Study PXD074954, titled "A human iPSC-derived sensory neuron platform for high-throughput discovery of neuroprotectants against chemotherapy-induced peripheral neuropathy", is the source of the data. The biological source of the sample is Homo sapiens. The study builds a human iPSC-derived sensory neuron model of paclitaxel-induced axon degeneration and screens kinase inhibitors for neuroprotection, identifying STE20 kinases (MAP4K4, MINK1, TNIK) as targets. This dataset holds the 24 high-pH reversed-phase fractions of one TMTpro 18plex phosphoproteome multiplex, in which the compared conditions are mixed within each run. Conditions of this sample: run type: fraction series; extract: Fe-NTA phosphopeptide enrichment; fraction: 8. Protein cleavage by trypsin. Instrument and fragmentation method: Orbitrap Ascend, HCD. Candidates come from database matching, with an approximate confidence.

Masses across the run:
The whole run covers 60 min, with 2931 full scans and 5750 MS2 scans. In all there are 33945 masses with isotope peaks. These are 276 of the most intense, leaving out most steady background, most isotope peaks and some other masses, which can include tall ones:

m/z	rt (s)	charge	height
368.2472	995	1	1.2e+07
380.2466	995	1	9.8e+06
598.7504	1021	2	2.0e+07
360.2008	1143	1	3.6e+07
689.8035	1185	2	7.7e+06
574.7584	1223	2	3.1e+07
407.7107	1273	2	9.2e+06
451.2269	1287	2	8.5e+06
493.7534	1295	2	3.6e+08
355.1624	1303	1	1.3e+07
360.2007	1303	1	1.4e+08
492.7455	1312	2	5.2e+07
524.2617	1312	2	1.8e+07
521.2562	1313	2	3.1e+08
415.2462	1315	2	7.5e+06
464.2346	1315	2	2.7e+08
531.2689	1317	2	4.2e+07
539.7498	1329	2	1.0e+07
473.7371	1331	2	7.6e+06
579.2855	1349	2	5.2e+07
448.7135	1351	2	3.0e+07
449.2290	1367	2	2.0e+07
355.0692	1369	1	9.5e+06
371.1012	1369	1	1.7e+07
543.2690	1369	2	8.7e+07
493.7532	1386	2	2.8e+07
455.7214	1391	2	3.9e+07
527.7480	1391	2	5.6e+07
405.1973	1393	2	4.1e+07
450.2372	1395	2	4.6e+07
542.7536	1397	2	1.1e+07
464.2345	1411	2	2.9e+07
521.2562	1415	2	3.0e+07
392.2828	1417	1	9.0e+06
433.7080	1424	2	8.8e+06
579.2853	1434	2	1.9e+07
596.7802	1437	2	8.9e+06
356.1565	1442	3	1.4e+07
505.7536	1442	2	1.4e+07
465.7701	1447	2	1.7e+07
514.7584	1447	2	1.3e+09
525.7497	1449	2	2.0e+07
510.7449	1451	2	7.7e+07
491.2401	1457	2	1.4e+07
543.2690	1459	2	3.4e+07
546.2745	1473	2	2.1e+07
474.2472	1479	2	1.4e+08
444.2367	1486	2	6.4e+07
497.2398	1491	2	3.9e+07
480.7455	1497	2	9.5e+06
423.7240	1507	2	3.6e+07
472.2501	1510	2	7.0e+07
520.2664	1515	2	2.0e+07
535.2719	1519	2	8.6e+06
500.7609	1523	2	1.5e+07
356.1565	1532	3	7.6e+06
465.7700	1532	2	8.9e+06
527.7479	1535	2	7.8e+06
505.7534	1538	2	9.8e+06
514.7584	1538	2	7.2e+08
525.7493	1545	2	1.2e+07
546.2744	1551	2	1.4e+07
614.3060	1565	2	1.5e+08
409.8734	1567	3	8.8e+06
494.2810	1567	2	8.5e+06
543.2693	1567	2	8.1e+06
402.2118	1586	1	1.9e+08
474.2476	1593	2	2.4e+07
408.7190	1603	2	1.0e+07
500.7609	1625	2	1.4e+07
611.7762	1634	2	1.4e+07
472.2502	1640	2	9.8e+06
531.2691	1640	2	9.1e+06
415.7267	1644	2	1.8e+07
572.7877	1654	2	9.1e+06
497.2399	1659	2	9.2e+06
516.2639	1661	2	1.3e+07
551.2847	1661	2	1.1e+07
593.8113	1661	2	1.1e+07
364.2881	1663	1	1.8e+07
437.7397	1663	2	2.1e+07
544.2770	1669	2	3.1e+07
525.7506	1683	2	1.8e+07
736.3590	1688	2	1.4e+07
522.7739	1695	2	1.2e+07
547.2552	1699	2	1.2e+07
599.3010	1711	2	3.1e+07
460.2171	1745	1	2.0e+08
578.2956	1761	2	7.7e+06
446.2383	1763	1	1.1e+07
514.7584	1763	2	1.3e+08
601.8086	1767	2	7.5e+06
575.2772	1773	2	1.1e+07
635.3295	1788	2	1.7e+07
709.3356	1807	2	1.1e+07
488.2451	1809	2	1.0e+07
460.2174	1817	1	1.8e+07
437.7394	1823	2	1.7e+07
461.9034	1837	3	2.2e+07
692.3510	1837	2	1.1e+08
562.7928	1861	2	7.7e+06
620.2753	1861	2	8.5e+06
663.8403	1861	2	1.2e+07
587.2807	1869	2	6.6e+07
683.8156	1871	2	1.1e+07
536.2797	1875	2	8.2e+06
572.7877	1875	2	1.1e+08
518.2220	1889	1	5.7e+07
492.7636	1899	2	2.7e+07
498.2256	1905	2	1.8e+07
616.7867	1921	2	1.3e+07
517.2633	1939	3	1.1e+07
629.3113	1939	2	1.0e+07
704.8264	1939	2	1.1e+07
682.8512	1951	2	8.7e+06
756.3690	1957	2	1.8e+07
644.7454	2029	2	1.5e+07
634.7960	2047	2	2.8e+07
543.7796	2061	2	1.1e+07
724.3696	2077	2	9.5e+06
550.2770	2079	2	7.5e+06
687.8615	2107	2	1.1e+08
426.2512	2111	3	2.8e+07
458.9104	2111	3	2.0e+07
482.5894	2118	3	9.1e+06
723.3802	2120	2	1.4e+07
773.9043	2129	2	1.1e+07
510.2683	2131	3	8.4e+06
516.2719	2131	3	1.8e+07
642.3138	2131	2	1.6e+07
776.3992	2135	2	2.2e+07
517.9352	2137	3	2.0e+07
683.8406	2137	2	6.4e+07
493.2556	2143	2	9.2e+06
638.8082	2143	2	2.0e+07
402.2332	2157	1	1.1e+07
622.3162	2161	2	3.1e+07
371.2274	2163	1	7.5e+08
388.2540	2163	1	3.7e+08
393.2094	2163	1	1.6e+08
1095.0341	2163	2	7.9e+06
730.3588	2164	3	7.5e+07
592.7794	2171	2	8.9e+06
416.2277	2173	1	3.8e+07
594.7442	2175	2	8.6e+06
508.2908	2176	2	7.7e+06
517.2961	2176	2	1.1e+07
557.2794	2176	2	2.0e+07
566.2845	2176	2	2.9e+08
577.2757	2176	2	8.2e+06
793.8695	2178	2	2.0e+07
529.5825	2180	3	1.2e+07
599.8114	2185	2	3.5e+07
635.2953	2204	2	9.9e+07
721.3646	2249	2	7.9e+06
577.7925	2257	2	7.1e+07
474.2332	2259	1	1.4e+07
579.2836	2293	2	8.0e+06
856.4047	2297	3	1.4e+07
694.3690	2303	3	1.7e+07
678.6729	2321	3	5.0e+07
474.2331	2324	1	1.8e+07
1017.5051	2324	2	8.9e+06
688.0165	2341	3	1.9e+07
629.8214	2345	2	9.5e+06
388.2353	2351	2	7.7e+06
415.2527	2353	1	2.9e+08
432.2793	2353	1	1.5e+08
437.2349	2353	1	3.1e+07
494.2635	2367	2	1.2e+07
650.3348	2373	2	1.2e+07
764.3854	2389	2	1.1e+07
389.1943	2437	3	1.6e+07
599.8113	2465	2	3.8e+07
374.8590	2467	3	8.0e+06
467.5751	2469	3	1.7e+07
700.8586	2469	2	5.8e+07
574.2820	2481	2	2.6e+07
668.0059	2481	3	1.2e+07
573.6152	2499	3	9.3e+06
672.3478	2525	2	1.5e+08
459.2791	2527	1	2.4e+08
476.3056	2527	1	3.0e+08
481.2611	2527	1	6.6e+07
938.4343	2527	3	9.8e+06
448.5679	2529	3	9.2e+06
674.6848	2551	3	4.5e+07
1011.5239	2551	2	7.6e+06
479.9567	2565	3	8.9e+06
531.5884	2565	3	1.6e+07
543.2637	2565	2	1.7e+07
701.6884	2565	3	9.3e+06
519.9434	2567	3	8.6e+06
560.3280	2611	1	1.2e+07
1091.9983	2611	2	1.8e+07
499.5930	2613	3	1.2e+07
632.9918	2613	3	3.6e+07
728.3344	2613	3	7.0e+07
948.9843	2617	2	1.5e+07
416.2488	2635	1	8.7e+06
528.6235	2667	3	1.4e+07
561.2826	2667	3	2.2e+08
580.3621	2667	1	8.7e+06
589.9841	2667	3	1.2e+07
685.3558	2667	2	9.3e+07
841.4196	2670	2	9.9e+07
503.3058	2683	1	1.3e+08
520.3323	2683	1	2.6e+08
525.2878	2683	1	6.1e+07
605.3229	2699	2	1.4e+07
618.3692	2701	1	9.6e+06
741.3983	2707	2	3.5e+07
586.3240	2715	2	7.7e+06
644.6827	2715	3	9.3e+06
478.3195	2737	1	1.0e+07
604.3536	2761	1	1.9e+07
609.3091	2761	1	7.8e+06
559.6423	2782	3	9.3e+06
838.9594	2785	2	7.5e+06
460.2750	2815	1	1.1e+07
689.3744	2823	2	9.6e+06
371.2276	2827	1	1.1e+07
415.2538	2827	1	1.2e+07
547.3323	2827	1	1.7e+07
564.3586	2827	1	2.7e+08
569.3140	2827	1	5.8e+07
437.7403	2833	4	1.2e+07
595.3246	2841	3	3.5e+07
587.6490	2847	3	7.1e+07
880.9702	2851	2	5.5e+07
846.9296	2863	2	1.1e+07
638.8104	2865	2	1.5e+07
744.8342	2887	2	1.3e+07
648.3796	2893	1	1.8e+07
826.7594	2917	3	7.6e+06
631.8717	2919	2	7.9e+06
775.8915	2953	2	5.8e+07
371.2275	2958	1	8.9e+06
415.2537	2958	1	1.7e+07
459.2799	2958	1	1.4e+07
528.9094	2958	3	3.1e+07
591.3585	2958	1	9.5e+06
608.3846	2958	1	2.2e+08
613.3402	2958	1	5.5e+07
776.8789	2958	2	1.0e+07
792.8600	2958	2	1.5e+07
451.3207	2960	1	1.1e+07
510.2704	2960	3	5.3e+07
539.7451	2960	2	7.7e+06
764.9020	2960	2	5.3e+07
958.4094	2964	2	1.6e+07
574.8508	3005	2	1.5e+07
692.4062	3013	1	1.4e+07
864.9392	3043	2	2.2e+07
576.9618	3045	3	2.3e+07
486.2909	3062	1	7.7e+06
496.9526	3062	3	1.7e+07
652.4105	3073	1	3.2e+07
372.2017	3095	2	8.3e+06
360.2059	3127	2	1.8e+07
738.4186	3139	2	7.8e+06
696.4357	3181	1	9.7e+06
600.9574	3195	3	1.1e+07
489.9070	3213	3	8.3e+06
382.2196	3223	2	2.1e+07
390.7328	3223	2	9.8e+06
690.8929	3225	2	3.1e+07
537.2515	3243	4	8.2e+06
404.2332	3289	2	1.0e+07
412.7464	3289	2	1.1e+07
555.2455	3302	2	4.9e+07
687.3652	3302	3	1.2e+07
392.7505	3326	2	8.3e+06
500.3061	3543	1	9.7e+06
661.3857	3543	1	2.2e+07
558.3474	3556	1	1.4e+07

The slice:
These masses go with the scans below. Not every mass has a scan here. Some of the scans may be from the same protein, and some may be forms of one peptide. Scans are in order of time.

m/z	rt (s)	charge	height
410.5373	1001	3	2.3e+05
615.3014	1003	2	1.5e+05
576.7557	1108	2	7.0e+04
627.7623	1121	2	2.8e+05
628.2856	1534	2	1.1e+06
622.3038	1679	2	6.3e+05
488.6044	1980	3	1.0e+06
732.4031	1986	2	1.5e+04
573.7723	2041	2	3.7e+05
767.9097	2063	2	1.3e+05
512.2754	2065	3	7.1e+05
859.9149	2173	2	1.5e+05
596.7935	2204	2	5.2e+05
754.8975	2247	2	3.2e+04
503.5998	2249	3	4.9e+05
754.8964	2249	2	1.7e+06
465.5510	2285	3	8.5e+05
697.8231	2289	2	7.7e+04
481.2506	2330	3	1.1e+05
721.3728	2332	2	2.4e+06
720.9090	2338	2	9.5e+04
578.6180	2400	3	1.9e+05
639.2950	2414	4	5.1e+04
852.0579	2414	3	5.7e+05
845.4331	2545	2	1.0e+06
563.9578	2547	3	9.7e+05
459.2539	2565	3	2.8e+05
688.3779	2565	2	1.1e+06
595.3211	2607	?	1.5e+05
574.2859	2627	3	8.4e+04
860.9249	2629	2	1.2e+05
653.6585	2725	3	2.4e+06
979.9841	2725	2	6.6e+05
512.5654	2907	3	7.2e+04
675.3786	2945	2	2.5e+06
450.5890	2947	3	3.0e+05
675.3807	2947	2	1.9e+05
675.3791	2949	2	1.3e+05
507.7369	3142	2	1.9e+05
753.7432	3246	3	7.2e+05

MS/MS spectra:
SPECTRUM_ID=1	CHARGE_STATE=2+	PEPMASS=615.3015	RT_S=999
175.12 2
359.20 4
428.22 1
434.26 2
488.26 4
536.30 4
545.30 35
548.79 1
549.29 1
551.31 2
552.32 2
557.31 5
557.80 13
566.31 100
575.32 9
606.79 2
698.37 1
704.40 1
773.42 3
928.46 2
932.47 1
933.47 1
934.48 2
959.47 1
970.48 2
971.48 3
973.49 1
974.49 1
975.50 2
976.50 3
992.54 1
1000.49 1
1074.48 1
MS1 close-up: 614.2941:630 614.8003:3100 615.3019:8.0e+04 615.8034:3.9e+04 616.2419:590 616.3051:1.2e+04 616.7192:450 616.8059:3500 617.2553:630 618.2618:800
Interpreted peaks:
y1 +R: 175.12
y3 +PS: 359.20
b1 +[+304.2071]-E: 434.26
b3 +NR: 704.40
y4-H3PO4: 428.22
y6-H3PO4: 698.37
b4-H3PO4: 773.42
prec-H3PO4^2+: 566.31
prec-NH3^2+: 606.79
Suggested sequence: [+304.2071]-ENRS[+79.9663]PSR
Probability: 0.95
Protein: Serine/threonine-protein kinase PRP4 homolog (PRP4K, Q13523)

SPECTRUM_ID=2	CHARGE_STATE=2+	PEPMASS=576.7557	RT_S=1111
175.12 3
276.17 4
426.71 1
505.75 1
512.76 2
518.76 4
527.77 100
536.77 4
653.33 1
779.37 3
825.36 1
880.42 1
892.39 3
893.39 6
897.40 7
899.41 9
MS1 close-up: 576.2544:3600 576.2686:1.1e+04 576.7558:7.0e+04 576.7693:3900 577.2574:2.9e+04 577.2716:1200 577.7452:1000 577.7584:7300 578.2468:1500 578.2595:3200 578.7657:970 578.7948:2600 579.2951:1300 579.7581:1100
Interpreted peaks:
y1 +R: 175.12
y2 +T: 276.17
b3 +[+304.2071]-STC[+57.0215]: 653.33
b5-H3PO4: 779.37
b6-H3PO4: 880.42
prec-H3PO4^2+: 527.77
Suggested sequence: [+304.2071]-STC[+57.0215]GS[+79.9663]TR
Probability: 0.85
Protein: SLIT-ROBO Rho GTPase-activating protein 3 (SRGAP3, O43295)

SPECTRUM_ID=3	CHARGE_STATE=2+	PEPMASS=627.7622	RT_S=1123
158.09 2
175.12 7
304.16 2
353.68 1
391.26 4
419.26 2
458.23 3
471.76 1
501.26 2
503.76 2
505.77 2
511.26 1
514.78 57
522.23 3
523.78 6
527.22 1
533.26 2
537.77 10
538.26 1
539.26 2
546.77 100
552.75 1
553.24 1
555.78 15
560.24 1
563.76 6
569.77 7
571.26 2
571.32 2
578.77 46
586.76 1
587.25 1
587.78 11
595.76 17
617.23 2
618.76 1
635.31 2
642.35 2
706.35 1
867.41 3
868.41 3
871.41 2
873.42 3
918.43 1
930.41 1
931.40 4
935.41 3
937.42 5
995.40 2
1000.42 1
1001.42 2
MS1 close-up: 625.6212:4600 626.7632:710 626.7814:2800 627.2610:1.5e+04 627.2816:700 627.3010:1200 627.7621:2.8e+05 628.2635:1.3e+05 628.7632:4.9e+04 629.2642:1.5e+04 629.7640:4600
Interpreted peaks:
y1 +R: 175.12
y2 +E: 304.16
y4 +AM[+15.9949]: 522.23
b1 +[+304.2071]-N: 419.26
y1-NH3: 158.09
y4-CH4SO: 458.23
b3-H3PO4: 635.31
b4-H3PO4: 706.35
a1: 391.26
prec-H3PO4^2+: 578.77
prec-CH4SO^2+: 595.76
prec-H2O^2+: 618.76
Suggested sequence: [+304.2071]-NM[+15.9949]S[+79.9663]AM[+15.9949]ER
Probability: 0.99
Protein: Actin-related protein 2/3 complex subunit 1A (ARPC1A, Q92747)

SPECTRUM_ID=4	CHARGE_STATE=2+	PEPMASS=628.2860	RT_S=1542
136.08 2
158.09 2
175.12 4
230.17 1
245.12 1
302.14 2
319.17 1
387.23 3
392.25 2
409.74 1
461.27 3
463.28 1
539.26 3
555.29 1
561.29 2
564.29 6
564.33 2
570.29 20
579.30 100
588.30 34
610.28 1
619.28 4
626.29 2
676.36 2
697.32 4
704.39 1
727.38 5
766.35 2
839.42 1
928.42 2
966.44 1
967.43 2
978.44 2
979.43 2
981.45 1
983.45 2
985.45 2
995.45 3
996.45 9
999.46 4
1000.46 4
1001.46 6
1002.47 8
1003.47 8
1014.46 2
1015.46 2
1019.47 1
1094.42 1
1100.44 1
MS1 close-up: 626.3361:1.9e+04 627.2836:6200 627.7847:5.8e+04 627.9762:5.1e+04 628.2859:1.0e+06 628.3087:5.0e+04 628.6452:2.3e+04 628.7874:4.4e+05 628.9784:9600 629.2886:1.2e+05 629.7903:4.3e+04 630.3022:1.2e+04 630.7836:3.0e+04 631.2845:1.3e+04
Interpreted peaks:
y1 +R: 175.12
y3 +GS: 319.17
y5 +GY: 539.26
y6 +S: 626.29
y7 +A: 697.32
b1 +[+304.2071]-S: 392.25
y1-NH3: 158.09
y2-NH3: 245.12
y3-NH3: 302.14
y8-H3PO4: 766.35
b2-H3PO4: 461.27
b5-H3PO4: 676.36
b6-H3PO4: 839.42
prec-H3PO4^2+: 579.30
prec-H2O^2+: 619.28
Imm-Y: 136.08
Suggested sequence: [+304.2071]-SS[+79.9663]ASGYGSR
Probability: 0.98
Protein: SAFB-like transcription modulator (SLTM, Q9NWH9)

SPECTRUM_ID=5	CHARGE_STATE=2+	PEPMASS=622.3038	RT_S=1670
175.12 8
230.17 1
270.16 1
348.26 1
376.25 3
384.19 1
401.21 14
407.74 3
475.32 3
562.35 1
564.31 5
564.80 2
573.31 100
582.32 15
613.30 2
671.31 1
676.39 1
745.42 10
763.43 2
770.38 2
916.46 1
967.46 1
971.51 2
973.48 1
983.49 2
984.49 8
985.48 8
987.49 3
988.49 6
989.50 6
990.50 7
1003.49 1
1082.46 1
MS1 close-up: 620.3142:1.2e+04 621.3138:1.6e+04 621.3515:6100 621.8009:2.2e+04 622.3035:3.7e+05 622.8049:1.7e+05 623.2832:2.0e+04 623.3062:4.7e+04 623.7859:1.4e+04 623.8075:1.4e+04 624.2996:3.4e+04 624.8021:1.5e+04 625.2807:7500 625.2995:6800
Interpreted peaks:
y1 +R: 175.12
y3 +PE: 401.21
b1 +[+304.2071]-A: 376.25
b2 +V: 475.32
b3 +S: 562.35
b5 +GG: 676.39
y3-NH3: 384.19
y7-H3PO4: 671.31
y8-H3PO4: 770.38
b6-H3PO4: 745.42
b8-H3PO4: 971.51
a1: 348.26
prec-H3PO4^2+: 573.31
prec-H2O^2+: 613.30
Suggested sequence: [+304.2071]-AVSGGS[+79.9663]PER
Probability: 0.99
Protein: Coiled-coil domain-containing protein 120 (CCDC120, Q96HB5)

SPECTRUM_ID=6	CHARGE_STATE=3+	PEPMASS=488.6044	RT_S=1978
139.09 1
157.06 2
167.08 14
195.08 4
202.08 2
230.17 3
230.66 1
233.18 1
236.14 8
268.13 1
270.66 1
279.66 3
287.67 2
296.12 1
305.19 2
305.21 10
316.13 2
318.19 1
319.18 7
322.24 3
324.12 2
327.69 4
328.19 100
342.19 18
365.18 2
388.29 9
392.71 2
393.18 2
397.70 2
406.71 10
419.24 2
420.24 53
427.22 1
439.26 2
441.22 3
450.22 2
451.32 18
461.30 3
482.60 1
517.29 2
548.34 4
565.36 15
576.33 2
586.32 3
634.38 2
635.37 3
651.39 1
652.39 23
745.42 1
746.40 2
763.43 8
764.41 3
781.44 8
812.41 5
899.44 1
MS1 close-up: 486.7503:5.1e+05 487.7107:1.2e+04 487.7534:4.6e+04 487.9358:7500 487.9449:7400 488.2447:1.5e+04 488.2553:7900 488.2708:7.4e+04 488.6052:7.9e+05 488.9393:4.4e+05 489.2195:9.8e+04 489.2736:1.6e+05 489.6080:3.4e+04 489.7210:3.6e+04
Interpreted peaks:
y1 +K[+304.2071]: 451.32
y2 +N: 565.36
y3 +S: 652.39
y4 +E: 781.44
b1 +[+304.2071]-D: 420.24
b2 +P: 517.29
b3 +S[-18.0106]: 586.32
b5 +PE: 812.41
b6 +S: 899.44
y2-NH3: 548.34
y3-H2O: 634.38
y3-NH3: 635.37
y3-NH3^2+: 318.19
y4-H2O: 763.43
y4-NH3: 764.41
prec-H2O^3+: 482.60
internal-S[-18.0106]PE: 296.12
internal-PS[-18.0106]PE: 393.18
whole tag: 305.21
Suggested sequence: [+304.2071]-DPS[-18.0106]PESNK[+304.2071]
Probability: 0.85
Protein: Polyhomeotic-like protein 3 (PHC3, Q8NDX5)

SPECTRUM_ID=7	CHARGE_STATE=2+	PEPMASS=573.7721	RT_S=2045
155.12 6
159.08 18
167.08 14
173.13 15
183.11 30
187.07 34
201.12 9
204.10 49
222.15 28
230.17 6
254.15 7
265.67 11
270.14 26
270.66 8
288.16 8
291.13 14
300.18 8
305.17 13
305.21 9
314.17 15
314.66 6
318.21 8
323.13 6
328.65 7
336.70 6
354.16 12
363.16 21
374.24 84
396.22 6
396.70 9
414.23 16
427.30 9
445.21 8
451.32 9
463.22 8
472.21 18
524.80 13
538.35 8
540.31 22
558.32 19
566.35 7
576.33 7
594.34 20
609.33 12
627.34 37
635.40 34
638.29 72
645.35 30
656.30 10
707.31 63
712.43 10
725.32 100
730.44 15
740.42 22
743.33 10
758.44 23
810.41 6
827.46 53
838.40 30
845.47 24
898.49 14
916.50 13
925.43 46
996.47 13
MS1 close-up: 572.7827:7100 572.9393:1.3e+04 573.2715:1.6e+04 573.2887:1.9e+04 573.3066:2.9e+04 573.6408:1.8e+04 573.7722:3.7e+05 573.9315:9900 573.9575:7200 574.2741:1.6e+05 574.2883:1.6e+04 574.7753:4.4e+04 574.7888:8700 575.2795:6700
Interpreted peaks:
y2 +AN: 204.10
y3 +S: 291.13
b1 +[+304.2071]-S[+79.9663]: 472.21
b3 +PS: 656.30
b4 +S: 743.33
y2-NH3: 187.07
b3-H3PO4: 558.32
b3-H2O: 638.29
b4-H3PO4: 645.35
b4-H2O: 725.32
b5-H3PO4: 758.44
b5-H2O: 838.40
b6-H3PO4: 845.47
b6-H2O: 925.43
b7-H3PO4: 916.50
b7-H2O: 996.47
internal-SSL-H2O: 270.14
internal-SSL: 288.16
whole tag: 305.21
Suggested sequence: [+304.2071]-S[+79.9663]PSSLSAN
Probability: 0.99
Protein: Ubiquitin carboxyl-terminal hydrolase 6 (USP6, P35125) (or a close relative)

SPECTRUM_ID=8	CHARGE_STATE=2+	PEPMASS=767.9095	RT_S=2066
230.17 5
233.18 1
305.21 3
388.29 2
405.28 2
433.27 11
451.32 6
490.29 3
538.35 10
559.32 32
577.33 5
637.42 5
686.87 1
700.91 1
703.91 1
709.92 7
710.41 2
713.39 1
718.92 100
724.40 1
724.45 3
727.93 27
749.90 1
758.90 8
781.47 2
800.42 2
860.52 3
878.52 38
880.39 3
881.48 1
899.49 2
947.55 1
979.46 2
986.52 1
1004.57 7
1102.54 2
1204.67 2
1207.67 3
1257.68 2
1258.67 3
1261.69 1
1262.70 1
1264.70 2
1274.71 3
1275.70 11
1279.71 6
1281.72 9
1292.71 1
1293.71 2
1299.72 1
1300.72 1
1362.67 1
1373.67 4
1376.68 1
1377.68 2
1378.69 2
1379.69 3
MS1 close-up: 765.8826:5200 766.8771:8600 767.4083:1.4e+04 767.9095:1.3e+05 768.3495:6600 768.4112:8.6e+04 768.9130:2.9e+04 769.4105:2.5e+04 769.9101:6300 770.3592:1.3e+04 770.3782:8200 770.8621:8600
Interpreted peaks:
y1 +K[+304.2071]: 451.32
y2 +S: 538.35
y3 +V: 637.42
y4 +S: 724.45
y5 +G: 781.47
y6 +P: 878.52
y8 +GS[+79.9663]: 1102.54
b1 +[+304.2071]-Q: 433.27
b2 +G: 490.29
y6-H2O: 860.52
y7-H3PO4: 947.55
y8-H3PO4: 1004.57
b3-H3PO4: 559.32
b5-H3PO4: 713.39
b6-H3PO4: 800.42
b6-H2O: 880.39
b7-H3PO4: 899.49
b7-H2O: 979.46
b8-H3PO4: 986.52
a1: 405.28
prec-H3PO4^2+: 718.92
prec-H2O^2+: 758.90
whole tag: 305.21
Suggested sequence: [+304.2071]-QGS[+79.9663]PGSVSK[+304.2071]
Probability: 0.99
Protein: Insulin-like growth factor 2 mRNA-binding protein 3 (IGF2BP3, O00425)

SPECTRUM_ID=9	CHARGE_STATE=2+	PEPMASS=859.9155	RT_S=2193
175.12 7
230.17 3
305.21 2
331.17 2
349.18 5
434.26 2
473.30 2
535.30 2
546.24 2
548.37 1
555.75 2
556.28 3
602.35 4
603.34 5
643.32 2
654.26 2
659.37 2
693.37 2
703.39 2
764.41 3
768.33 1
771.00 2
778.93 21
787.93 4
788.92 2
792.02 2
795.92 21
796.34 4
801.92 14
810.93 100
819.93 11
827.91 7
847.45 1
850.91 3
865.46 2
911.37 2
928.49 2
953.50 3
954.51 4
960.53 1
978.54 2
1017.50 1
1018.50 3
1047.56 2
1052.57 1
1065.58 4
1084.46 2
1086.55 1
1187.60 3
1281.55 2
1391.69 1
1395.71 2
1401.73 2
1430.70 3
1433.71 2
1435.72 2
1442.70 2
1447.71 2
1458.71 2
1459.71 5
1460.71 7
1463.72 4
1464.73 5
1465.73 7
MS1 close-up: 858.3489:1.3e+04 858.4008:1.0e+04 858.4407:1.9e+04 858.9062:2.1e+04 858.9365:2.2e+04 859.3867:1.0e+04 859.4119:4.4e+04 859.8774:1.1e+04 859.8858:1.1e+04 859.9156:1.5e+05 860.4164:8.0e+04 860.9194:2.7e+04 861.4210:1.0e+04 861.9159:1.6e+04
Interpreted peaks:
y1 +R: 175.12
y6: 654.26
b1 +[+304.2071]-E: 434.26
b2 +T: 535.30
b4 +SA: 693.37
b5 +A: 764.41
b6 +T: 865.46
b7 +L: 978.54
b8 +S: 1065.58
y3-H3PO4: 331.17
y6-H3PO4: 556.28
y7-H3PO4: 643.32
y10-H3PO4: 928.49
y12-H3PO4: 1086.55
y13-H3PO4: 1187.60
b6-H2O: 847.45
b7-H2O: 960.53
b8-H2O: 1047.56
prec-H3PO4^2+: 810.93
prec-H2O^2+: 850.91
whole tag: 305.21
Suggested sequence: [+304.2071]-ETSAATLSPGAS[+79.9663]SR
Probability: 0.50
Other candidates: [+304.2071]-ETSAATLSPGASS[+79.9663]R, probability 0.45
Positional isomers that this scan does not fully resolve.
Protein: Testis-expressed protein 264 (TEX264, Q9Y6I9)

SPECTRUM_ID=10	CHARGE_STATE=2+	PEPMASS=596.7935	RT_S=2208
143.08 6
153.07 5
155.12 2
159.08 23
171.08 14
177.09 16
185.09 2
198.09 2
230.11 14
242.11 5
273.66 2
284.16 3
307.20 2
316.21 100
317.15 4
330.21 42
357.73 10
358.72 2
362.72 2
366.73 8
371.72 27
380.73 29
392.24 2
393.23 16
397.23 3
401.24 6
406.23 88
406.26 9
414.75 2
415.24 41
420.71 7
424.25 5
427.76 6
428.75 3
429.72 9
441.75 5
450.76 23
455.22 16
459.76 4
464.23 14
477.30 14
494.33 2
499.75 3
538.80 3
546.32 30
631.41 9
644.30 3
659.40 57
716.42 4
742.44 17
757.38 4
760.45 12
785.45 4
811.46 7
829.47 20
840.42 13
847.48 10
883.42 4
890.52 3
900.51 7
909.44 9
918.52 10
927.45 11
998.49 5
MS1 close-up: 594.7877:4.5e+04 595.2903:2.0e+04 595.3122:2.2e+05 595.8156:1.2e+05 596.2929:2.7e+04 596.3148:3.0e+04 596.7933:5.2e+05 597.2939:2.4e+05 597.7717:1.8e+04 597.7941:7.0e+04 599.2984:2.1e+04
Interpreted peaks:
y2 +AS: 177.09
b1 +[+304.2071]-T: 406.26
b2 +A: 477.30
b3 +S[+79.9663]: 644.30
b4 +L: 757.38
y2-H2O: 159.08
y3-H2O: 230.11
y4-H2O: 317.15
b3-H3PO4: 546.32
b4-H3PO4: 659.40
b5-H3PO4: 760.45
b5-H2O: 840.42
b6-H3PO4: 847.48
b6-H2O: 927.45
b7-H3PO4: 918.52
b7-H2O: 998.49
Suggested sequence: [+304.2071]-TAS[+79.9663]LTSAAS
Probability: 0.99
Protein: Protein NDRG2 (NDRG2, Q9UN36)

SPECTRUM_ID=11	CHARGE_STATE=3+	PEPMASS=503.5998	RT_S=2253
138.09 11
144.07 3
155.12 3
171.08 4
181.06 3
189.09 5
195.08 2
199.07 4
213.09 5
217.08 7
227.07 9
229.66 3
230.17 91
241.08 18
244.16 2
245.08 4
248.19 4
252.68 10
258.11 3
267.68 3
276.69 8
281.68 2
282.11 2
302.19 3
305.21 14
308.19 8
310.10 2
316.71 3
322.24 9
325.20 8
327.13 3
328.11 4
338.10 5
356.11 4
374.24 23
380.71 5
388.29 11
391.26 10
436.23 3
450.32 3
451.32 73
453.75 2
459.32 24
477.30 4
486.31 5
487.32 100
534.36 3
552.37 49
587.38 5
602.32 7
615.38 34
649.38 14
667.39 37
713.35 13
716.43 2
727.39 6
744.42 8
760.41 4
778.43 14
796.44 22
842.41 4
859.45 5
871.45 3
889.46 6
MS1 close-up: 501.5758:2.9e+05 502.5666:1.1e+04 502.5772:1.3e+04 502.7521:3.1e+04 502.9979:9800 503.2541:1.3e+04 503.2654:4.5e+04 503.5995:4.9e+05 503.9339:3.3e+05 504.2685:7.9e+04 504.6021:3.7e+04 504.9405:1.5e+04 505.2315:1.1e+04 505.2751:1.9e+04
Interpreted peaks:
y1 +K[+304.2071]: 451.32
y2 +T: 552.37
y2^2+: 276.69
y3 +D: 667.39
y4 +E: 796.44
b3 +[+304.2071]-S[+79.9663]IQ: 713.35
y2-H2O: 534.36
y2-H2O^2+: 267.68
y3-H2O: 649.38
y3-H2O^2+: 325.20
y4-H2O: 778.43
y5-H2O^2+: 453.75
b2-H3PO4: 487.32
b3-H3PO4: 615.38
b4-H3PO4: 744.42
b5-H3PO4: 859.45
internal-DT-CO: 189.09
internal-DT-H2O: 199.07
internal-DT: 217.08
internal-ED-H2O: 227.07
internal-ED: 245.08
internal-QE: 258.11
whole tag: 305.21
Suggested sequence: [+304.2071]-S[+79.9663]IQEDTK[+304.2071]
Probability: 0.99
Protein: EH domain-binding protein 1 (EHBP1, Q8NDI1)

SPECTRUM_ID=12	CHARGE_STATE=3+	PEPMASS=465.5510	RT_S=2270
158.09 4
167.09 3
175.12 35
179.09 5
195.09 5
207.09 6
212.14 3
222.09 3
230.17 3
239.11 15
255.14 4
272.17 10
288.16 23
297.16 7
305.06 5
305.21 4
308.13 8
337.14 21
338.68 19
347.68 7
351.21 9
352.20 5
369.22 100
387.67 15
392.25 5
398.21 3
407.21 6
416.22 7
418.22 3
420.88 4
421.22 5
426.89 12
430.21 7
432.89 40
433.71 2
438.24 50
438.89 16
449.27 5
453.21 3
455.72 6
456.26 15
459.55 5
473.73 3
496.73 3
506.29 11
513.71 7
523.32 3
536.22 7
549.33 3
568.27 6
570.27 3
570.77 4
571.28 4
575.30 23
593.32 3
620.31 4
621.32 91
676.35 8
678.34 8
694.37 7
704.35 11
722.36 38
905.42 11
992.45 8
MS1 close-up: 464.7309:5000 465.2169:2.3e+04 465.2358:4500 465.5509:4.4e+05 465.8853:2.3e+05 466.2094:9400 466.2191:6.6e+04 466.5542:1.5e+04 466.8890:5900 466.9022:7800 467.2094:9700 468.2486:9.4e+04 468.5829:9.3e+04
Interpreted peaks:
y1 +R: 175.12
y2 +P: 272.17
y3 +P: 369.22
y4 +S[+79.9663]: 536.22
y5^2+ +H: 337.14
y6^2+ +T: 387.67
b1 +[+304.2071]-S: 392.25
b2 +G: 449.27
b3 +G: 506.29
b4 +D: 621.32
b5 +T: 722.36
b6^2+ +H: 430.21
b7^2+ +S[+79.9663]: 513.71
y1-NH3: 158.09
y2-NH3: 255.14
y3-H2O: 351.21
y3-NH3: 352.20
y4-H3PO4: 438.24
y5-H3PO4: 575.30
y5-H3PO4^2+: 288.16
y6-H3PO4: 676.35
y6-H3PO4^2+: 338.68
y9-H3PO4: 905.42
y9-H3PO4^2+: 453.21
b5-H2O: 704.35
a5: 694.37
prec-H3PO4^3+: 432.89
prec-H2O^3+: 459.55
internal-TH: 239.11
internal-HS[+79.9663]: 305.06
whole tag: 305.21
Suggested sequence: [+304.2071]-SGGDTHS[+79.9663]PPR
Probability: 0.99
Protein: SLIT-ROBO Rho GTPase-activating protein 3 (SRGAP3, O43295)

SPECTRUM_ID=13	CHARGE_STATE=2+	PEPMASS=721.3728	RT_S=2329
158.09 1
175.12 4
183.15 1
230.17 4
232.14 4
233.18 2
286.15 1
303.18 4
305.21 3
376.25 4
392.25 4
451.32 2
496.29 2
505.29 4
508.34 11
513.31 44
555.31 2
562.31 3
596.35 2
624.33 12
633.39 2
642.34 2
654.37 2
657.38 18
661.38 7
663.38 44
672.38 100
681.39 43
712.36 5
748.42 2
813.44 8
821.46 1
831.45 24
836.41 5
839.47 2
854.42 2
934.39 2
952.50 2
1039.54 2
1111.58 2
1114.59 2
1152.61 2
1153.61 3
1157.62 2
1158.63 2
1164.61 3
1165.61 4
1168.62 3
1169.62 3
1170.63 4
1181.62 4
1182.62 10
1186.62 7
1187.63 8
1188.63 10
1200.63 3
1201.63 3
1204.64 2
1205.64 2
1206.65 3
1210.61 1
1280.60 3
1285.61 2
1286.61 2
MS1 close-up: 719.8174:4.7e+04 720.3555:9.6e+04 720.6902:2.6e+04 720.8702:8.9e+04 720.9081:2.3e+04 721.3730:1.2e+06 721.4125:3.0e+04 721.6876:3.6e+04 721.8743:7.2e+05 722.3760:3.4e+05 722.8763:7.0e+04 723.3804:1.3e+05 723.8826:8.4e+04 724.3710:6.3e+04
Interpreted peaks:
y1 +R: 175.12
y2 +G: 232.14
y3 +A: 303.18
y5 +PL: 513.31
b1 +[+304.2071]-A: 376.25
b2 +E: 505.29
b3 +G: 562.31
b4 +V: 661.38
b5 +S: 748.42
b9: 1210.61
y1-NH3: 158.09
y3-NH3: 286.15
y5-NH3: 496.29
y6-H3PO4: 596.35
y9-H3PO4: 839.47
b6-H3PO4: 831.45
a4: 633.39
prec-H3PO4^2+: 672.38
prec-H2O^2+: 712.36
whole tag: 305.21
Suggested sequence: [+304.2071]-AEGVST[+79.9663]PLAGR
Probability: 0.98
Protein: Protein PML (PML, P29590)

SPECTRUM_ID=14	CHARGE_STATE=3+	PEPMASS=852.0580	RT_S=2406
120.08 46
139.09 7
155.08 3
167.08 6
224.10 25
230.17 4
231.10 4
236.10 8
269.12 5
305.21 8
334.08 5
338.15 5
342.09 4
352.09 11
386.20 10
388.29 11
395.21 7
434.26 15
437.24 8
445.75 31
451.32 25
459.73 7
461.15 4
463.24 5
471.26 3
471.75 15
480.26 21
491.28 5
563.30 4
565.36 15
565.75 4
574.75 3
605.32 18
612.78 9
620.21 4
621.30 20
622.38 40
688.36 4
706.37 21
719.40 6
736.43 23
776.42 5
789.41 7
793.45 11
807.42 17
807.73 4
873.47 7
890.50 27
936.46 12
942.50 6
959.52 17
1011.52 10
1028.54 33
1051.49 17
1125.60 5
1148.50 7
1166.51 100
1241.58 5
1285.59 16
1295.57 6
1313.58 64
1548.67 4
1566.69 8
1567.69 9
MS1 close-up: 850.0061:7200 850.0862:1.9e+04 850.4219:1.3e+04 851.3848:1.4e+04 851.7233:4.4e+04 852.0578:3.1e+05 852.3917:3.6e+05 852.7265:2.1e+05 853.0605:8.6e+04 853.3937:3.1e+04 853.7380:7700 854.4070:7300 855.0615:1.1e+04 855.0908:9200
Interpreted peaks:
y1 +K[+304.2071]: 451.32
y2 +N: 565.36
y3 +G: 622.38
y4 +N: 736.43
y5 +G: 793.45
y6 +P: 890.50
y6^2+: 445.75
y9 +PSS[+79.9663]: 1241.58
y9^2+: 621.30
b1 +[+304.2071]-E: 434.26
b2 +G: 491.28
b3 +N: 605.32
b4 +T: 706.37
b5 +T: 807.42
b6 +E: 936.46
b7 +D: 1051.49
b8 +D: 1166.51
b9 +F: 1313.58
y4-NH3: 719.40
y5-NH3: 776.42
y6-NH3: 873.47
y6-NH3^2+: 437.24
y7-H3PO4: 959.52
y7-H3PO4^2+: 480.26
y9-NH3^2+: 612.78
b4-H2O: 688.36
b5-H2O: 789.41
b8-H2O: 1148.50
b9-H2O: 1295.57
b12-H3PO4: 1566.69
a9: 1285.59
internal-PG: 155.08
internal-TE: 231.10
internal-PGN: 269.12
internal-PSS[+79.9663]-H2O: 334.08
internal-PSS[+79.9663]: 352.09
internal-TEDD: 461.15
internal-PSS[+79.9663]PGN: 620.21
Imm-F: 120.08
whole tag: 305.21
b12-H3PO4 isotope: 1567.69
Suggested sequence: [+304.2071]-EGNTTEDDFPSS[+79.9663]PGNGNK[+304.2071]
Probability: 0.98
Protein: Pre-mRNA-splicing regulator WTAP (WTAP, Q15007)

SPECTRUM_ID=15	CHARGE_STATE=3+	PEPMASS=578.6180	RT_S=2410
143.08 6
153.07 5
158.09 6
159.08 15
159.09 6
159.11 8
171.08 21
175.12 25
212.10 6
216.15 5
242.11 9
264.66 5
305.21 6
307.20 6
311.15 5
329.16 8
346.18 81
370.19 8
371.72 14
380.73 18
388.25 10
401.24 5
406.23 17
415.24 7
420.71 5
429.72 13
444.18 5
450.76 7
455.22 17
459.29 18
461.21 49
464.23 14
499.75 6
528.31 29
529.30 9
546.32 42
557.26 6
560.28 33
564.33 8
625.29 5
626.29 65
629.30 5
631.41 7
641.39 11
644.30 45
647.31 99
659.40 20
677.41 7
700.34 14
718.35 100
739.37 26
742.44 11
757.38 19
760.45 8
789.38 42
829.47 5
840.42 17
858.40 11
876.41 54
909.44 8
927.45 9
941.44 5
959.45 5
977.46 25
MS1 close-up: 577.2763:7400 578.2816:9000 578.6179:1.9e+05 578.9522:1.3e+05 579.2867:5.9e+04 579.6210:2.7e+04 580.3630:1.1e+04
Relative to scan 10, this peptide measures about 541.26 Da heavier. The peaks in common include that scan's b3 and b4. Shifted by that mass: that scan's y2 to 718.35 (y7 here).
Interpreted peaks:
y1 +R: 175.12
y3 +GN: 346.18
y4 +D: 461.21
y5 +V: 560.28
y6 +S: 647.31
y7 +A: 718.35
y8 +A: 789.38
y9 +S: 876.41
y10 +T: 977.46
b2 +[+304.2071]-T[+79.9663]A: 557.26
b3 +S: 644.30
b4 +L: 757.38
y1-NH3: 158.09
y3-NH3: 329.16
y4-NH3: 444.18
y6-H2O: 629.30
y7-H2O: 700.34
y9-H2O: 858.40
y10-H2O: 959.45
b2-H3PO4: 459.29
b3-H3PO4: 546.32
b3-H2O: 626.29
b4-H3PO4: 659.40
b4-H2O: 739.37
b5-H3PO4: 760.45
b5-H2O: 840.42
b6-H2O: 927.45
internal-AA: 143.08
internal-AS: 159.08
whole tag: 305.21
Suggested sequence: [+304.2071]-T[+79.9663]ASLTSAASVDGNR
Probability: 0.99
Protein: Protein NDRG2 (NDRG2, Q9UN36)

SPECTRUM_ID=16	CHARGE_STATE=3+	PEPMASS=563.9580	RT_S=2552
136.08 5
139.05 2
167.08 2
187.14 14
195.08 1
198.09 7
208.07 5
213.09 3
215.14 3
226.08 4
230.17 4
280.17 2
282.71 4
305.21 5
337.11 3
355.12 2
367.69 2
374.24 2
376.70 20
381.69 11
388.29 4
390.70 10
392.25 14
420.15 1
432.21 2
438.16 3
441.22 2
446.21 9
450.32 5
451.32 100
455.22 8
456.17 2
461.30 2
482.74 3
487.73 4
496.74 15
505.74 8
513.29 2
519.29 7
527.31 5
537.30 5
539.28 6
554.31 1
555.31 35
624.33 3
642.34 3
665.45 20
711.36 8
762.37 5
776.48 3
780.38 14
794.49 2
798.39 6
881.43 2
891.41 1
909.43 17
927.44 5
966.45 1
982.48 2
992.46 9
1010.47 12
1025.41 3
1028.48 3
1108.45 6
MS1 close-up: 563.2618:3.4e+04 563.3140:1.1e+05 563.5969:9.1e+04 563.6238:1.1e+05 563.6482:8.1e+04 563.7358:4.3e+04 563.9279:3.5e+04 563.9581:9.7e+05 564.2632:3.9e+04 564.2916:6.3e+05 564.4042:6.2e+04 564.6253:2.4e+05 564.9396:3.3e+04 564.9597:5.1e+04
Interpreted peaks:
y1 +K[+304.2071]: 451.32
y2^2+ +L: 282.71
y3 +T: 665.45
y4 +E: 794.49
b1 +[+304.2071]-S: 392.25
b2 +Y: 555.31
b3 +S: 642.34
b6 +S[+79.9663]SE: 1025.41
y4-H2O: 776.48
y7-H3PO4^2+: 519.29
b2-H2O: 537.30
b3-H2O: 624.33
b4-H3PO4: 711.36
b5-H3PO4: 798.39
b6-H3PO4: 927.44
b7-H3PO4: 1028.48
b7-H2O: 1108.45
a2: 527.31
internal-TL-CO: 187.14
internal-TL: 215.14
Imm-Y: 136.08
whole tag: 305.21
Suggested sequence: [+304.2071]-SYSS[+79.9663]SETLK[+304.2071]
Probability: 0.80
Other candidates: [+304.2071]-SYSSS[+79.9663]ETLK[+304.2071], probability 0.15
Positional isomers that this scan does not fully resolve.
Protein: Teneurin-2 (TENM2, Q9NT68) (or a close relative)

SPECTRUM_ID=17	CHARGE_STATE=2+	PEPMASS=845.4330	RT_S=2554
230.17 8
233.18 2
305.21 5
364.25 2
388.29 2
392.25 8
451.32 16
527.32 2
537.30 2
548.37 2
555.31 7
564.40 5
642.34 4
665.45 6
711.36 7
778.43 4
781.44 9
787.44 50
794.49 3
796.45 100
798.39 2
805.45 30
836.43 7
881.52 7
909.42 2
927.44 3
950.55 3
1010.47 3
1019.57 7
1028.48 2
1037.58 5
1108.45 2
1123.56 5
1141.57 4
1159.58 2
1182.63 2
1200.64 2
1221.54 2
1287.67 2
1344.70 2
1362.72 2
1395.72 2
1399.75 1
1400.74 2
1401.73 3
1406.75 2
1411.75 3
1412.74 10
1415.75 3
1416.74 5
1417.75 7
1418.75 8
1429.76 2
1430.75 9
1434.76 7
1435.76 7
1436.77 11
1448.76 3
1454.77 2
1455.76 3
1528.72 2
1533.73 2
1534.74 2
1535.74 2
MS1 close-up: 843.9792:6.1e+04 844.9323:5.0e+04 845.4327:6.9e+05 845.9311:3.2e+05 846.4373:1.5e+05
Interpreted peaks:
y1 +K[+304.2071]: 451.32
y2 +L: 564.40
y3 +T: 665.45
y4 +E: 794.49
y5 +S: 881.52
b1 +[+304.2071]-S: 392.25
b2 +Y: 555.31
b3 +S: 642.34
y6-H3PO4: 950.55
y7-H3PO4: 1037.58
y8-H3PO4: 1200.64
b2-H2O: 537.30
b4-H3PO4: 711.36
b5-H3PO4: 798.39
b6-H3PO4: 927.44
b7-H3PO4: 1028.48
b7-H2O: 1108.45
b8-H3PO4: 1141.57
b8-H2O: 1221.54
a1: 364.25
a2: 527.32
prec-H3PO4^2+: 796.45
prec-H2O^2+: 836.43
whole tag: 305.21
Suggested sequence: [+304.2071]-SYSS[+79.9663]SETLK[+304.2071]
Probability: 0.98
Protein: Teneurin-2 (TENM2, Q9NT68) (or a close relative)

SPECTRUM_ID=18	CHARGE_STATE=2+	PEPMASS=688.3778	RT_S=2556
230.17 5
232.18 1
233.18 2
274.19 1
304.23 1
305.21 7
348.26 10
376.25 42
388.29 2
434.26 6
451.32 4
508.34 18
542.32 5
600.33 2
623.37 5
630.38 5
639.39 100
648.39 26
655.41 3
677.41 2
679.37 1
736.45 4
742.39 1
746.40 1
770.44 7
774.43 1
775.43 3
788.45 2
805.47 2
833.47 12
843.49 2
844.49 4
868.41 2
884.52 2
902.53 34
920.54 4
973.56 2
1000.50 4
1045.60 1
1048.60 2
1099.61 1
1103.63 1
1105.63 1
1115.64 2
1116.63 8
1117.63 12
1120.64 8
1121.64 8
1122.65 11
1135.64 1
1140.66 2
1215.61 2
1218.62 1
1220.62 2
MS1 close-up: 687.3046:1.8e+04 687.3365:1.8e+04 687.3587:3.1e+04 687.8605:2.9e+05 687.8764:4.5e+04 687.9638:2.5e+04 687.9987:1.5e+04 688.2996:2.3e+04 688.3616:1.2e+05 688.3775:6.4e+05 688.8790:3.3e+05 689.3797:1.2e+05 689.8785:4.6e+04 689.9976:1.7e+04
Interpreted peaks:
y1 +K[+304.2071]: 451.32
y2 +G: 508.34
y3 +D: 623.37
y4 +I: 736.45
y6 +PS[+79.9663]: 1000.50
b1 +[+304.2071]-A: 376.25
b5: 868.41
y5-H3PO4: 805.47
y6-H3PO4: 902.53
b3-H3PO4: 542.32
b4-H3PO4: 655.41
b5-H3PO4: 770.44
a1: 348.26
prec-H3PO4^2+: 639.39
prec-H2O^2+: 679.37
whole tag: 305.21
Suggested sequence: [+304.2071]-APS[+79.9663]IDGK[+304.2071]
Probability: 0.99
Protein: Isoform 2 of Bromodomain-containing protein 8 (BRD8, Q9H0E9-2) (or a close relative)

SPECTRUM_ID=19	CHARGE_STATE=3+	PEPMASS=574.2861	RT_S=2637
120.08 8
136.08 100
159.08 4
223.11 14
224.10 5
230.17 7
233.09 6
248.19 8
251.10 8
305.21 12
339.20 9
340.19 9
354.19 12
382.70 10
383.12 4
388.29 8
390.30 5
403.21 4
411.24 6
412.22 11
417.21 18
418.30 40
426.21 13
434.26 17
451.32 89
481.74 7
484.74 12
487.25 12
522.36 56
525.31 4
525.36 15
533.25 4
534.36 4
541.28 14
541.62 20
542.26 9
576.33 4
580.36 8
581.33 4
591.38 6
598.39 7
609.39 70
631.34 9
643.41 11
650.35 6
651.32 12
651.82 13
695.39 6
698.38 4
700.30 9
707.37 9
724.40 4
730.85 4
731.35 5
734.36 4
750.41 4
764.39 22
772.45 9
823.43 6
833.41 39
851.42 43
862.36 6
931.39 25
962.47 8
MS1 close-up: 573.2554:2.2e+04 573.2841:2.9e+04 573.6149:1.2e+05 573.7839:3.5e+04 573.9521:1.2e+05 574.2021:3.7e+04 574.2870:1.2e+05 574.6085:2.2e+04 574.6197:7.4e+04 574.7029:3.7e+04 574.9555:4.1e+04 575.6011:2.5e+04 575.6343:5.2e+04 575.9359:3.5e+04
Interpreted peaks:
y1 +K[+304.2071]: 451.32
y2 +A: 522.36
y3 +S: 609.39
y4 +Y: 772.45
b1 +[+304.2071]-E: 434.26
b2 +F: 581.33
b5 +S[+79.9663]GG: 862.36
y3-H2O: 591.38
b3-H3PO4: 650.35
b4-H3PO4: 707.37
b5-H3PO4: 764.39
b6-H3PO4: 851.42
b6-H2O: 931.39
internal-SA: 159.08
internal-SY-CO: 223.11
internal-SY-H2O: 233.09
internal-SY: 251.10
Imm-F: 120.08
Imm-Y: 136.08
whole tag: 305.21
Suggested sequence: [+304.2071]-EFS[+79.9663]GGSYSAK[+304.2071]
Probability: 0.99
Protein: Serine/threonine-protein kinase MRCK alpha (CDC42BPA, Q5VT25)

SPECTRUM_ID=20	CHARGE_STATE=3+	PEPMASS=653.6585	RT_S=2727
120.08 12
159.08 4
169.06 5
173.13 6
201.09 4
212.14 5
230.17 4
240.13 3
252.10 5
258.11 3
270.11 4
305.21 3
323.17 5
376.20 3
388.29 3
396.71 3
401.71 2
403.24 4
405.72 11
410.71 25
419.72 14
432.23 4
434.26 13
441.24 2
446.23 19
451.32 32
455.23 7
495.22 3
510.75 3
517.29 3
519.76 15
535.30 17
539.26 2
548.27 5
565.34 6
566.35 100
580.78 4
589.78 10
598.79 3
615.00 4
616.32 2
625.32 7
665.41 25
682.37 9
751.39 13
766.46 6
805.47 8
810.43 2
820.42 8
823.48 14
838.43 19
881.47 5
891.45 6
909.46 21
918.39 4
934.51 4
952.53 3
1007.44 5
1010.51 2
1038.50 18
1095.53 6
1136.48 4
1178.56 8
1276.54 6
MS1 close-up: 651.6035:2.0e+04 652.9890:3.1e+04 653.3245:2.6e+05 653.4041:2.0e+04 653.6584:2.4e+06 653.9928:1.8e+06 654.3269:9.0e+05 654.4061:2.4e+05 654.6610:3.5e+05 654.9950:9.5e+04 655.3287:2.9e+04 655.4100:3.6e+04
Interpreted peaks:
y1 +K[+304.2071]: 451.32
y2 +D: 566.35
y3 +V: 665.41
y4 +T: 766.46
y5 +G: 823.48
y6 +E: 952.53
b1 +[+304.2071]-E: 434.26
b2 +T: 535.30
b3 +F: 682.37
b6 +S[+79.9663]SA: 1007.44
b7 +E: 1136.48
y5-H2O: 805.47
y5-H2O^2+: 403.24
y6-H2O: 934.51
b2-H2O: 517.29
b4-H3PO4: 751.39
b5-H3PO4: 838.43
b5-H2O: 918.39
b6-H3PO4: 909.46
b7-H3PO4: 1038.50
b8-H3PO4: 1095.53
b9-H2O: 1276.54
internal-SA: 159.08
internal-AE: 201.09
internal-AEG: 258.11
Imm-F: 120.08
whole tag: 305.21
Suggested sequence: [+304.2071]-ETFS[+79.9663]SAEGTVDK[+304.2071]
Probability: 0.95
Protein: Transcriptional regulator ATRX (ATRX, P46100)

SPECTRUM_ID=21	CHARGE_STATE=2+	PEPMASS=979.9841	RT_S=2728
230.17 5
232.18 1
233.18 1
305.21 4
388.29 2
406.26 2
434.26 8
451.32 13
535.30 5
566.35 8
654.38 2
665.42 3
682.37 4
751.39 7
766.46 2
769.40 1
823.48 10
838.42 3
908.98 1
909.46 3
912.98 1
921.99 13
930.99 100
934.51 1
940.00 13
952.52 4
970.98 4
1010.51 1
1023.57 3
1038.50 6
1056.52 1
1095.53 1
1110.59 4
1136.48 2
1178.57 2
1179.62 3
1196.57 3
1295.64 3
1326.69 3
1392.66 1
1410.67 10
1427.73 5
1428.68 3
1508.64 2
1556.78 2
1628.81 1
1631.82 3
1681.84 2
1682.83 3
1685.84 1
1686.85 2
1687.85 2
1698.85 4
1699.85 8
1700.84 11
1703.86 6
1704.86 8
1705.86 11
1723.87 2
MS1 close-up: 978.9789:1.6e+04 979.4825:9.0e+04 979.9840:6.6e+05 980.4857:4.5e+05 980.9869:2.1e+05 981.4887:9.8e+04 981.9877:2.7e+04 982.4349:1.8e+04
The same neutral mass as scan 20, at another charge and at about the same time. Recurring here: scan 20's b3, b7, y1, y2, y3, y4, y5 and y6.
Interpreted peaks:
y1 +K[+304.2071]: 451.32
y2 +D: 566.35
y3 +V: 665.42
y4 +T: 766.46
y5 +G: 823.48
y6 +E: 952.52
y7 +A: 1023.57
y8 +S: 1110.59
b1 +[+304.2071]-E: 434.26
b2 +T: 535.30
b3 +F: 682.37
b7: 1136.48
b11: 1508.64
y6-H2O: 934.51
y9-H3PO4: 1179.62
y10-H3PO4: 1326.69
y11-H3PO4: 1427.73
b4-H3PO4: 751.39
b5-H3PO4: 838.42
b6-H3PO4: 909.46
b7-H3PO4: 1038.50
b8-H3PO4: 1095.53
b9-H3PO4: 1196.57
b10-H3PO4: 1295.64
b11-H3PO4: 1410.67
a1: 406.26
a3: 654.38
prec-H3PO4^2+: 930.99
prec-H2O^2+: 970.98
whole tag: 305.21
Suggested sequence: [+304.2071]-ETFS[+79.9663]SAEGTVDK[+304.2071]
Probability: 0.55
Other candidates: [+304.2071]-ETFSS[+79.9663]AEGTVDK[+304.2071], probability 0.45
Positional isomers that this scan does not fully resolve.
Protein: Transcriptional regulator ATRX (ATRX, P46100)

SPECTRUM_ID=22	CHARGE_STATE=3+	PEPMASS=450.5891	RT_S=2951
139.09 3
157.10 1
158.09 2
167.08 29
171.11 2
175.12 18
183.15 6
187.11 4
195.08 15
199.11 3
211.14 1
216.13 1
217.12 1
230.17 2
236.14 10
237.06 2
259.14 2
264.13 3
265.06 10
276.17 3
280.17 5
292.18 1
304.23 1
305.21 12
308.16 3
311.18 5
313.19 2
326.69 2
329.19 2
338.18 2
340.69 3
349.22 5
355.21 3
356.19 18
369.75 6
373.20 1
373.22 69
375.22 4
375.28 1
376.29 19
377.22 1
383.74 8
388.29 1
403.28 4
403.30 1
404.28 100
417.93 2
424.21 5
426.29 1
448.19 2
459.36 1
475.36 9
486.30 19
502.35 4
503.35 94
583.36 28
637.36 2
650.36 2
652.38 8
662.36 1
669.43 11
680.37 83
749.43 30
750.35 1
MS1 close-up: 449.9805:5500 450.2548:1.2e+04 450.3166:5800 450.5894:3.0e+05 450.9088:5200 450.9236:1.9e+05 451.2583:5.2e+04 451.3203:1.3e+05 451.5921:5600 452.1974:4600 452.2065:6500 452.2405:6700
Interpreted peaks:
y1 +R: 175.12
y2 +T: 276.17
y3 +P: 373.22
y3^2+: 187.11
y4 +L: 486.30
y5 +P: 583.36
y5^2+: 292.18
y6 +S[+79.9663]: 750.35
y7^2+ +P: 424.21
b1 +[+304.2071]-V: 404.28
b2 +V: 503.35
y1-NH3: 158.09
y2-NH3: 259.14
y3-H2O: 355.21
y3-NH3: 356.19
y6-H3PO4: 652.38
y6-H3PO4^2+: 326.69
y7-H3PO4: 749.43
y7-H3PO4^2+: 375.22
b4-H3PO4: 669.43
a1: 376.29
a2: 475.36
prec-H3PO4^3+: 417.93
internal-PT-CO: 171.11
internal-PL-CO: 183.15
internal-PT: 199.11
internal-PL: 211.14
internal-PS[+79.9663]-CO: 237.06
internal-PS[+79.9663]: 265.06
whole tag: 305.21
Suggested sequence: [+304.2071]-VVPS[+79.9663]PLPTR
Probability: 0.99
Protein: Calcium-regulated heat-stable protein 1 (CARHSP1, Q9Y2V2)

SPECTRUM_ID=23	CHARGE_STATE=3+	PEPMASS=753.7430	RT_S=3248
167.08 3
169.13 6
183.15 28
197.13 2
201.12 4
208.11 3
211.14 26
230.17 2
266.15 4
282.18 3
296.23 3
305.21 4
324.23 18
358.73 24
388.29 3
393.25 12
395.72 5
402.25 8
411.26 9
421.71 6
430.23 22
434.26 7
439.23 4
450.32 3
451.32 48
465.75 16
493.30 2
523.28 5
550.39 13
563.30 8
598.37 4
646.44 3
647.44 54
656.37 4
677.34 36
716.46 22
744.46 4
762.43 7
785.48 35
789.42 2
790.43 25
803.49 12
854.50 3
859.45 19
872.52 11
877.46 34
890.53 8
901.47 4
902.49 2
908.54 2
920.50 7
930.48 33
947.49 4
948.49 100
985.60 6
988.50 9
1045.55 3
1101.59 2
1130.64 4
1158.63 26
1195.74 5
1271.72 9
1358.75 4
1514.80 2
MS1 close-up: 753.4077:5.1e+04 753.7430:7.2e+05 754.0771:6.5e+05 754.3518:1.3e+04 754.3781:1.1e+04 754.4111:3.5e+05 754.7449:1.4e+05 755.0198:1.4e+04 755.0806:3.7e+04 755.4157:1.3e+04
Interpreted peaks:
y1 +K[+304.2071]: 451.32
y2 +V: 550.39
y3 +P: 647.44
y3^2+: 324.23
y5 +SS[+79.9663]: 901.47
y6 +S: 988.50
y7 +I: 1101.59
y9^2+ +PL: 656.37
b1 +[+304.2071]-E: 434.26
b2 +E: 563.30
b3 +N: 677.34
b4 +I: 790.43
b5 +S: 877.46
b6 +A: 948.49
b7 +P: 1045.55
b8 +L: 1158.63
b9 +I: 1271.72
b10 +S: 1358.75
y4-H3PO4: 716.46
y4-H3PO4^2+: 358.73
y5-H3PO4: 803.49
y5-H3PO4^2+: 402.25
y6-H3PO4: 890.53
b5-H2O: 859.45
b6-H2O: 930.48
b12-H3PO4: 1514.80
a4: 762.43
a6: 920.50
a8: 1130.64
internal-PV-CO: 169.13
internal-PL-CO: 183.15
internal-PV: 197.13
internal-IS: 201.12
internal-PL: 211.14
internal-APL: 282.18
internal-PLIS: 411.26
whole tag: 305.21
Suggested sequence: [+304.2071]-EENISAPLISSS[+79.9663]PVK[+304.2071]
Probability: 0.99
Protein: FERM domain-containing protein 3 (FRMD3, A2A2Y4)

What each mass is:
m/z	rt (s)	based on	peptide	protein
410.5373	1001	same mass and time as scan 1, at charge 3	[+304.2071]-ENRS[+79.9663]PSR	PRP4K
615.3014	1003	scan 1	[+304.2071]-ENRS[+79.9663]PSR	PRP4K
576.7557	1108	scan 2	[+304.2071]-STC[+57.0215]GS[+79.9663]TR	SRGAP3
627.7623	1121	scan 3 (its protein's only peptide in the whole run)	[+304.2071]-NM[+15.9949]S[+79.9663]AM[+15.9949]ER	ARPC1A (rests on one peptide)
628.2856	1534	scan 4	[+304.2071]-SS[+79.9663]ASGYGSR	SLTM
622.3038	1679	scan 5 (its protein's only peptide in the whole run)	[+304.2071]-AVSGGS[+79.9663]PER	CCDC120 (rests on one peptide)
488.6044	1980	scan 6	[+304.2071]-DPS[-18.0106]PESNK[+304.2071]	PHC3
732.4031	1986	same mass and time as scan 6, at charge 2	[+304.2071]-DPS[-18.0106]PESNK[+304.2071]	PHC3
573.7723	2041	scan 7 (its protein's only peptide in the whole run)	[+304.2071]-S[+79.9663]PSSLSAN	USP6 (or a close relative) (rests on one peptide)
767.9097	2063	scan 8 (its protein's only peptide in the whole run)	[+304.2071]-QGS[+79.9663]PGSVSK[+304.2071]	IGF2BP3 (rests on one peptide)
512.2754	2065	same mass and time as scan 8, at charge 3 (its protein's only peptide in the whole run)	[+304.2071]-QGS[+79.9663]PGSVSK[+304.2071]	IGF2BP3 (rests on one peptide)
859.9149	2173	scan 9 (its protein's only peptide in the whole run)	[+304.2071]-ETSAATLSPGAS[+79.9663]SR (site uncertain)	TEX264 (rests on one peptide)
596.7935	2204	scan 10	[+304.2071]-TAS[+79.9663]LTSAAS	NDRG2
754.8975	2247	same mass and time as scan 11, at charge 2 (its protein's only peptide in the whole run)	[+304.2071]-S[+79.9663]IQEDTK[+304.2071]	EHBP1 (rests on one peptide)
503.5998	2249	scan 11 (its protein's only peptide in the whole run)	[+304.2071]-S[+79.9663]IQEDTK[+304.2071]	EHBP1 (rests on one peptide)
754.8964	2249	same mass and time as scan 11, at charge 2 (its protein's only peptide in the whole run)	[+304.2071]-S[+79.9663]IQEDTK[+304.2071]	EHBP1 (rests on one peptide)
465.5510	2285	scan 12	[+304.2071]-SGGDTHS[+79.9663]PPR	SRGAP3
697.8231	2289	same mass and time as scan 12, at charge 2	[+304.2071]-SGGDTHS[+79.9663]PPR	SRGAP3
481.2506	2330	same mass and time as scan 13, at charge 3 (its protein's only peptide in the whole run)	[+304.2071]-AEGVST[+79.9663]PLAGR	PML (rests on one peptide)
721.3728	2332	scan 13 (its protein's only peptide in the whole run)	[+304.2071]-AEGVST[+79.9663]PLAGR	PML (rests on one peptide)
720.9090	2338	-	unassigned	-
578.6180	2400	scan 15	[+304.2071]-T[+79.9663]ASLTSAASVDGNR	NDRG2
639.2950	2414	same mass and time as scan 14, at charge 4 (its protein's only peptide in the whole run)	[+304.2071]-EGNTTEDDFPSS[+79.9663]PGNGNK[+304.2071]	WTAP (rests on one peptide)
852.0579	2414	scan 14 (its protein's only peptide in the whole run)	[+304.2071]-EGNTTEDDFPSS[+79.9663]PGNGNK[+304.2071]	WTAP (rests on one peptide)
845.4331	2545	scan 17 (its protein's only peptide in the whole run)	[+304.2071]-SYSS[+79.9663]SETLK[+304.2071]	TENM2 (or a close relative) (rests on one peptide)
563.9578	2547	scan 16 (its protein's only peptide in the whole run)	[+304.2071]-SYSS[+79.9663]SETLK[+304.2071] (site uncertain)	TENM2 (or a close relative) (rests on one peptide)
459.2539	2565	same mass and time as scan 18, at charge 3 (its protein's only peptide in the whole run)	[+304.2071]-APS[+79.9663]IDGK[+304.2071]	BRD8 (or a close relative) (rests on one peptide)
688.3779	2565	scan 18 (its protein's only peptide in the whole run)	[+304.2071]-APS[+79.9663]IDGK[+304.2071]	BRD8 (or a close relative) (rests on one peptide)
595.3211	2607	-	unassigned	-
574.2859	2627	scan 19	[+304.2071]-EFS[+79.9663]GGSYSAK[+304.2071]	CDC42BPA
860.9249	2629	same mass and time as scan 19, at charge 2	[+304.2071]-EFS[+79.9663]GGSYSAK[+304.2071]	CDC42BPA
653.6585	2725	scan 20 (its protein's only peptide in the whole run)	[+304.2071]-ETFS[+79.9663]SAEGTVDK[+304.2071]	ATRX (rests on one peptide)
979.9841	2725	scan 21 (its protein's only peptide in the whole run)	[+304.2071]-ETFS[+79.9663]SAEGTVDK[+304.2071] (site uncertain)	ATRX (rests on one peptide)
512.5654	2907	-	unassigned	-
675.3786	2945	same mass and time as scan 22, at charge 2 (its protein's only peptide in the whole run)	[+304.2071]-VVPS[+79.9663]PLPTR	CARHSP1 (rests on one peptide)
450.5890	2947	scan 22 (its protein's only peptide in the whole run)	[+304.2071]-VVPS[+79.9663]PLPTR	CARHSP1 (rests on one peptide)
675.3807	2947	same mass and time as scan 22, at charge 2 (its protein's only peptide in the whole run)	[+304.2071]-VVPS[+79.9663]PLPTR	CARHSP1 (rests on one peptide)
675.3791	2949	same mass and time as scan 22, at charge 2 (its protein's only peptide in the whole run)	[+304.2071]-VVPS[+79.9663]PLPTR	CARHSP1 (rests on one peptide)
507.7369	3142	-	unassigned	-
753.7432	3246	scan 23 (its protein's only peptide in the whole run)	[+304.2071]-EENISAPLISSS[+79.9663]PVK[+304.2071]	FRMD3 (rests on one peptide)

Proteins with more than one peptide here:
- Scans 2 and 12: 2 peptides of SLIT-ROBO Rho GTPase-activating protein 3 (SRGAP3, O43295). These scans cover residues 868-877 and 939-945 of its 1099 residues.
- Scans 10 and 15: 2 peptides of Protein NDRG2 (NDRG2, Q9UN36). These scans cover residues 330-343 of its 371 residues.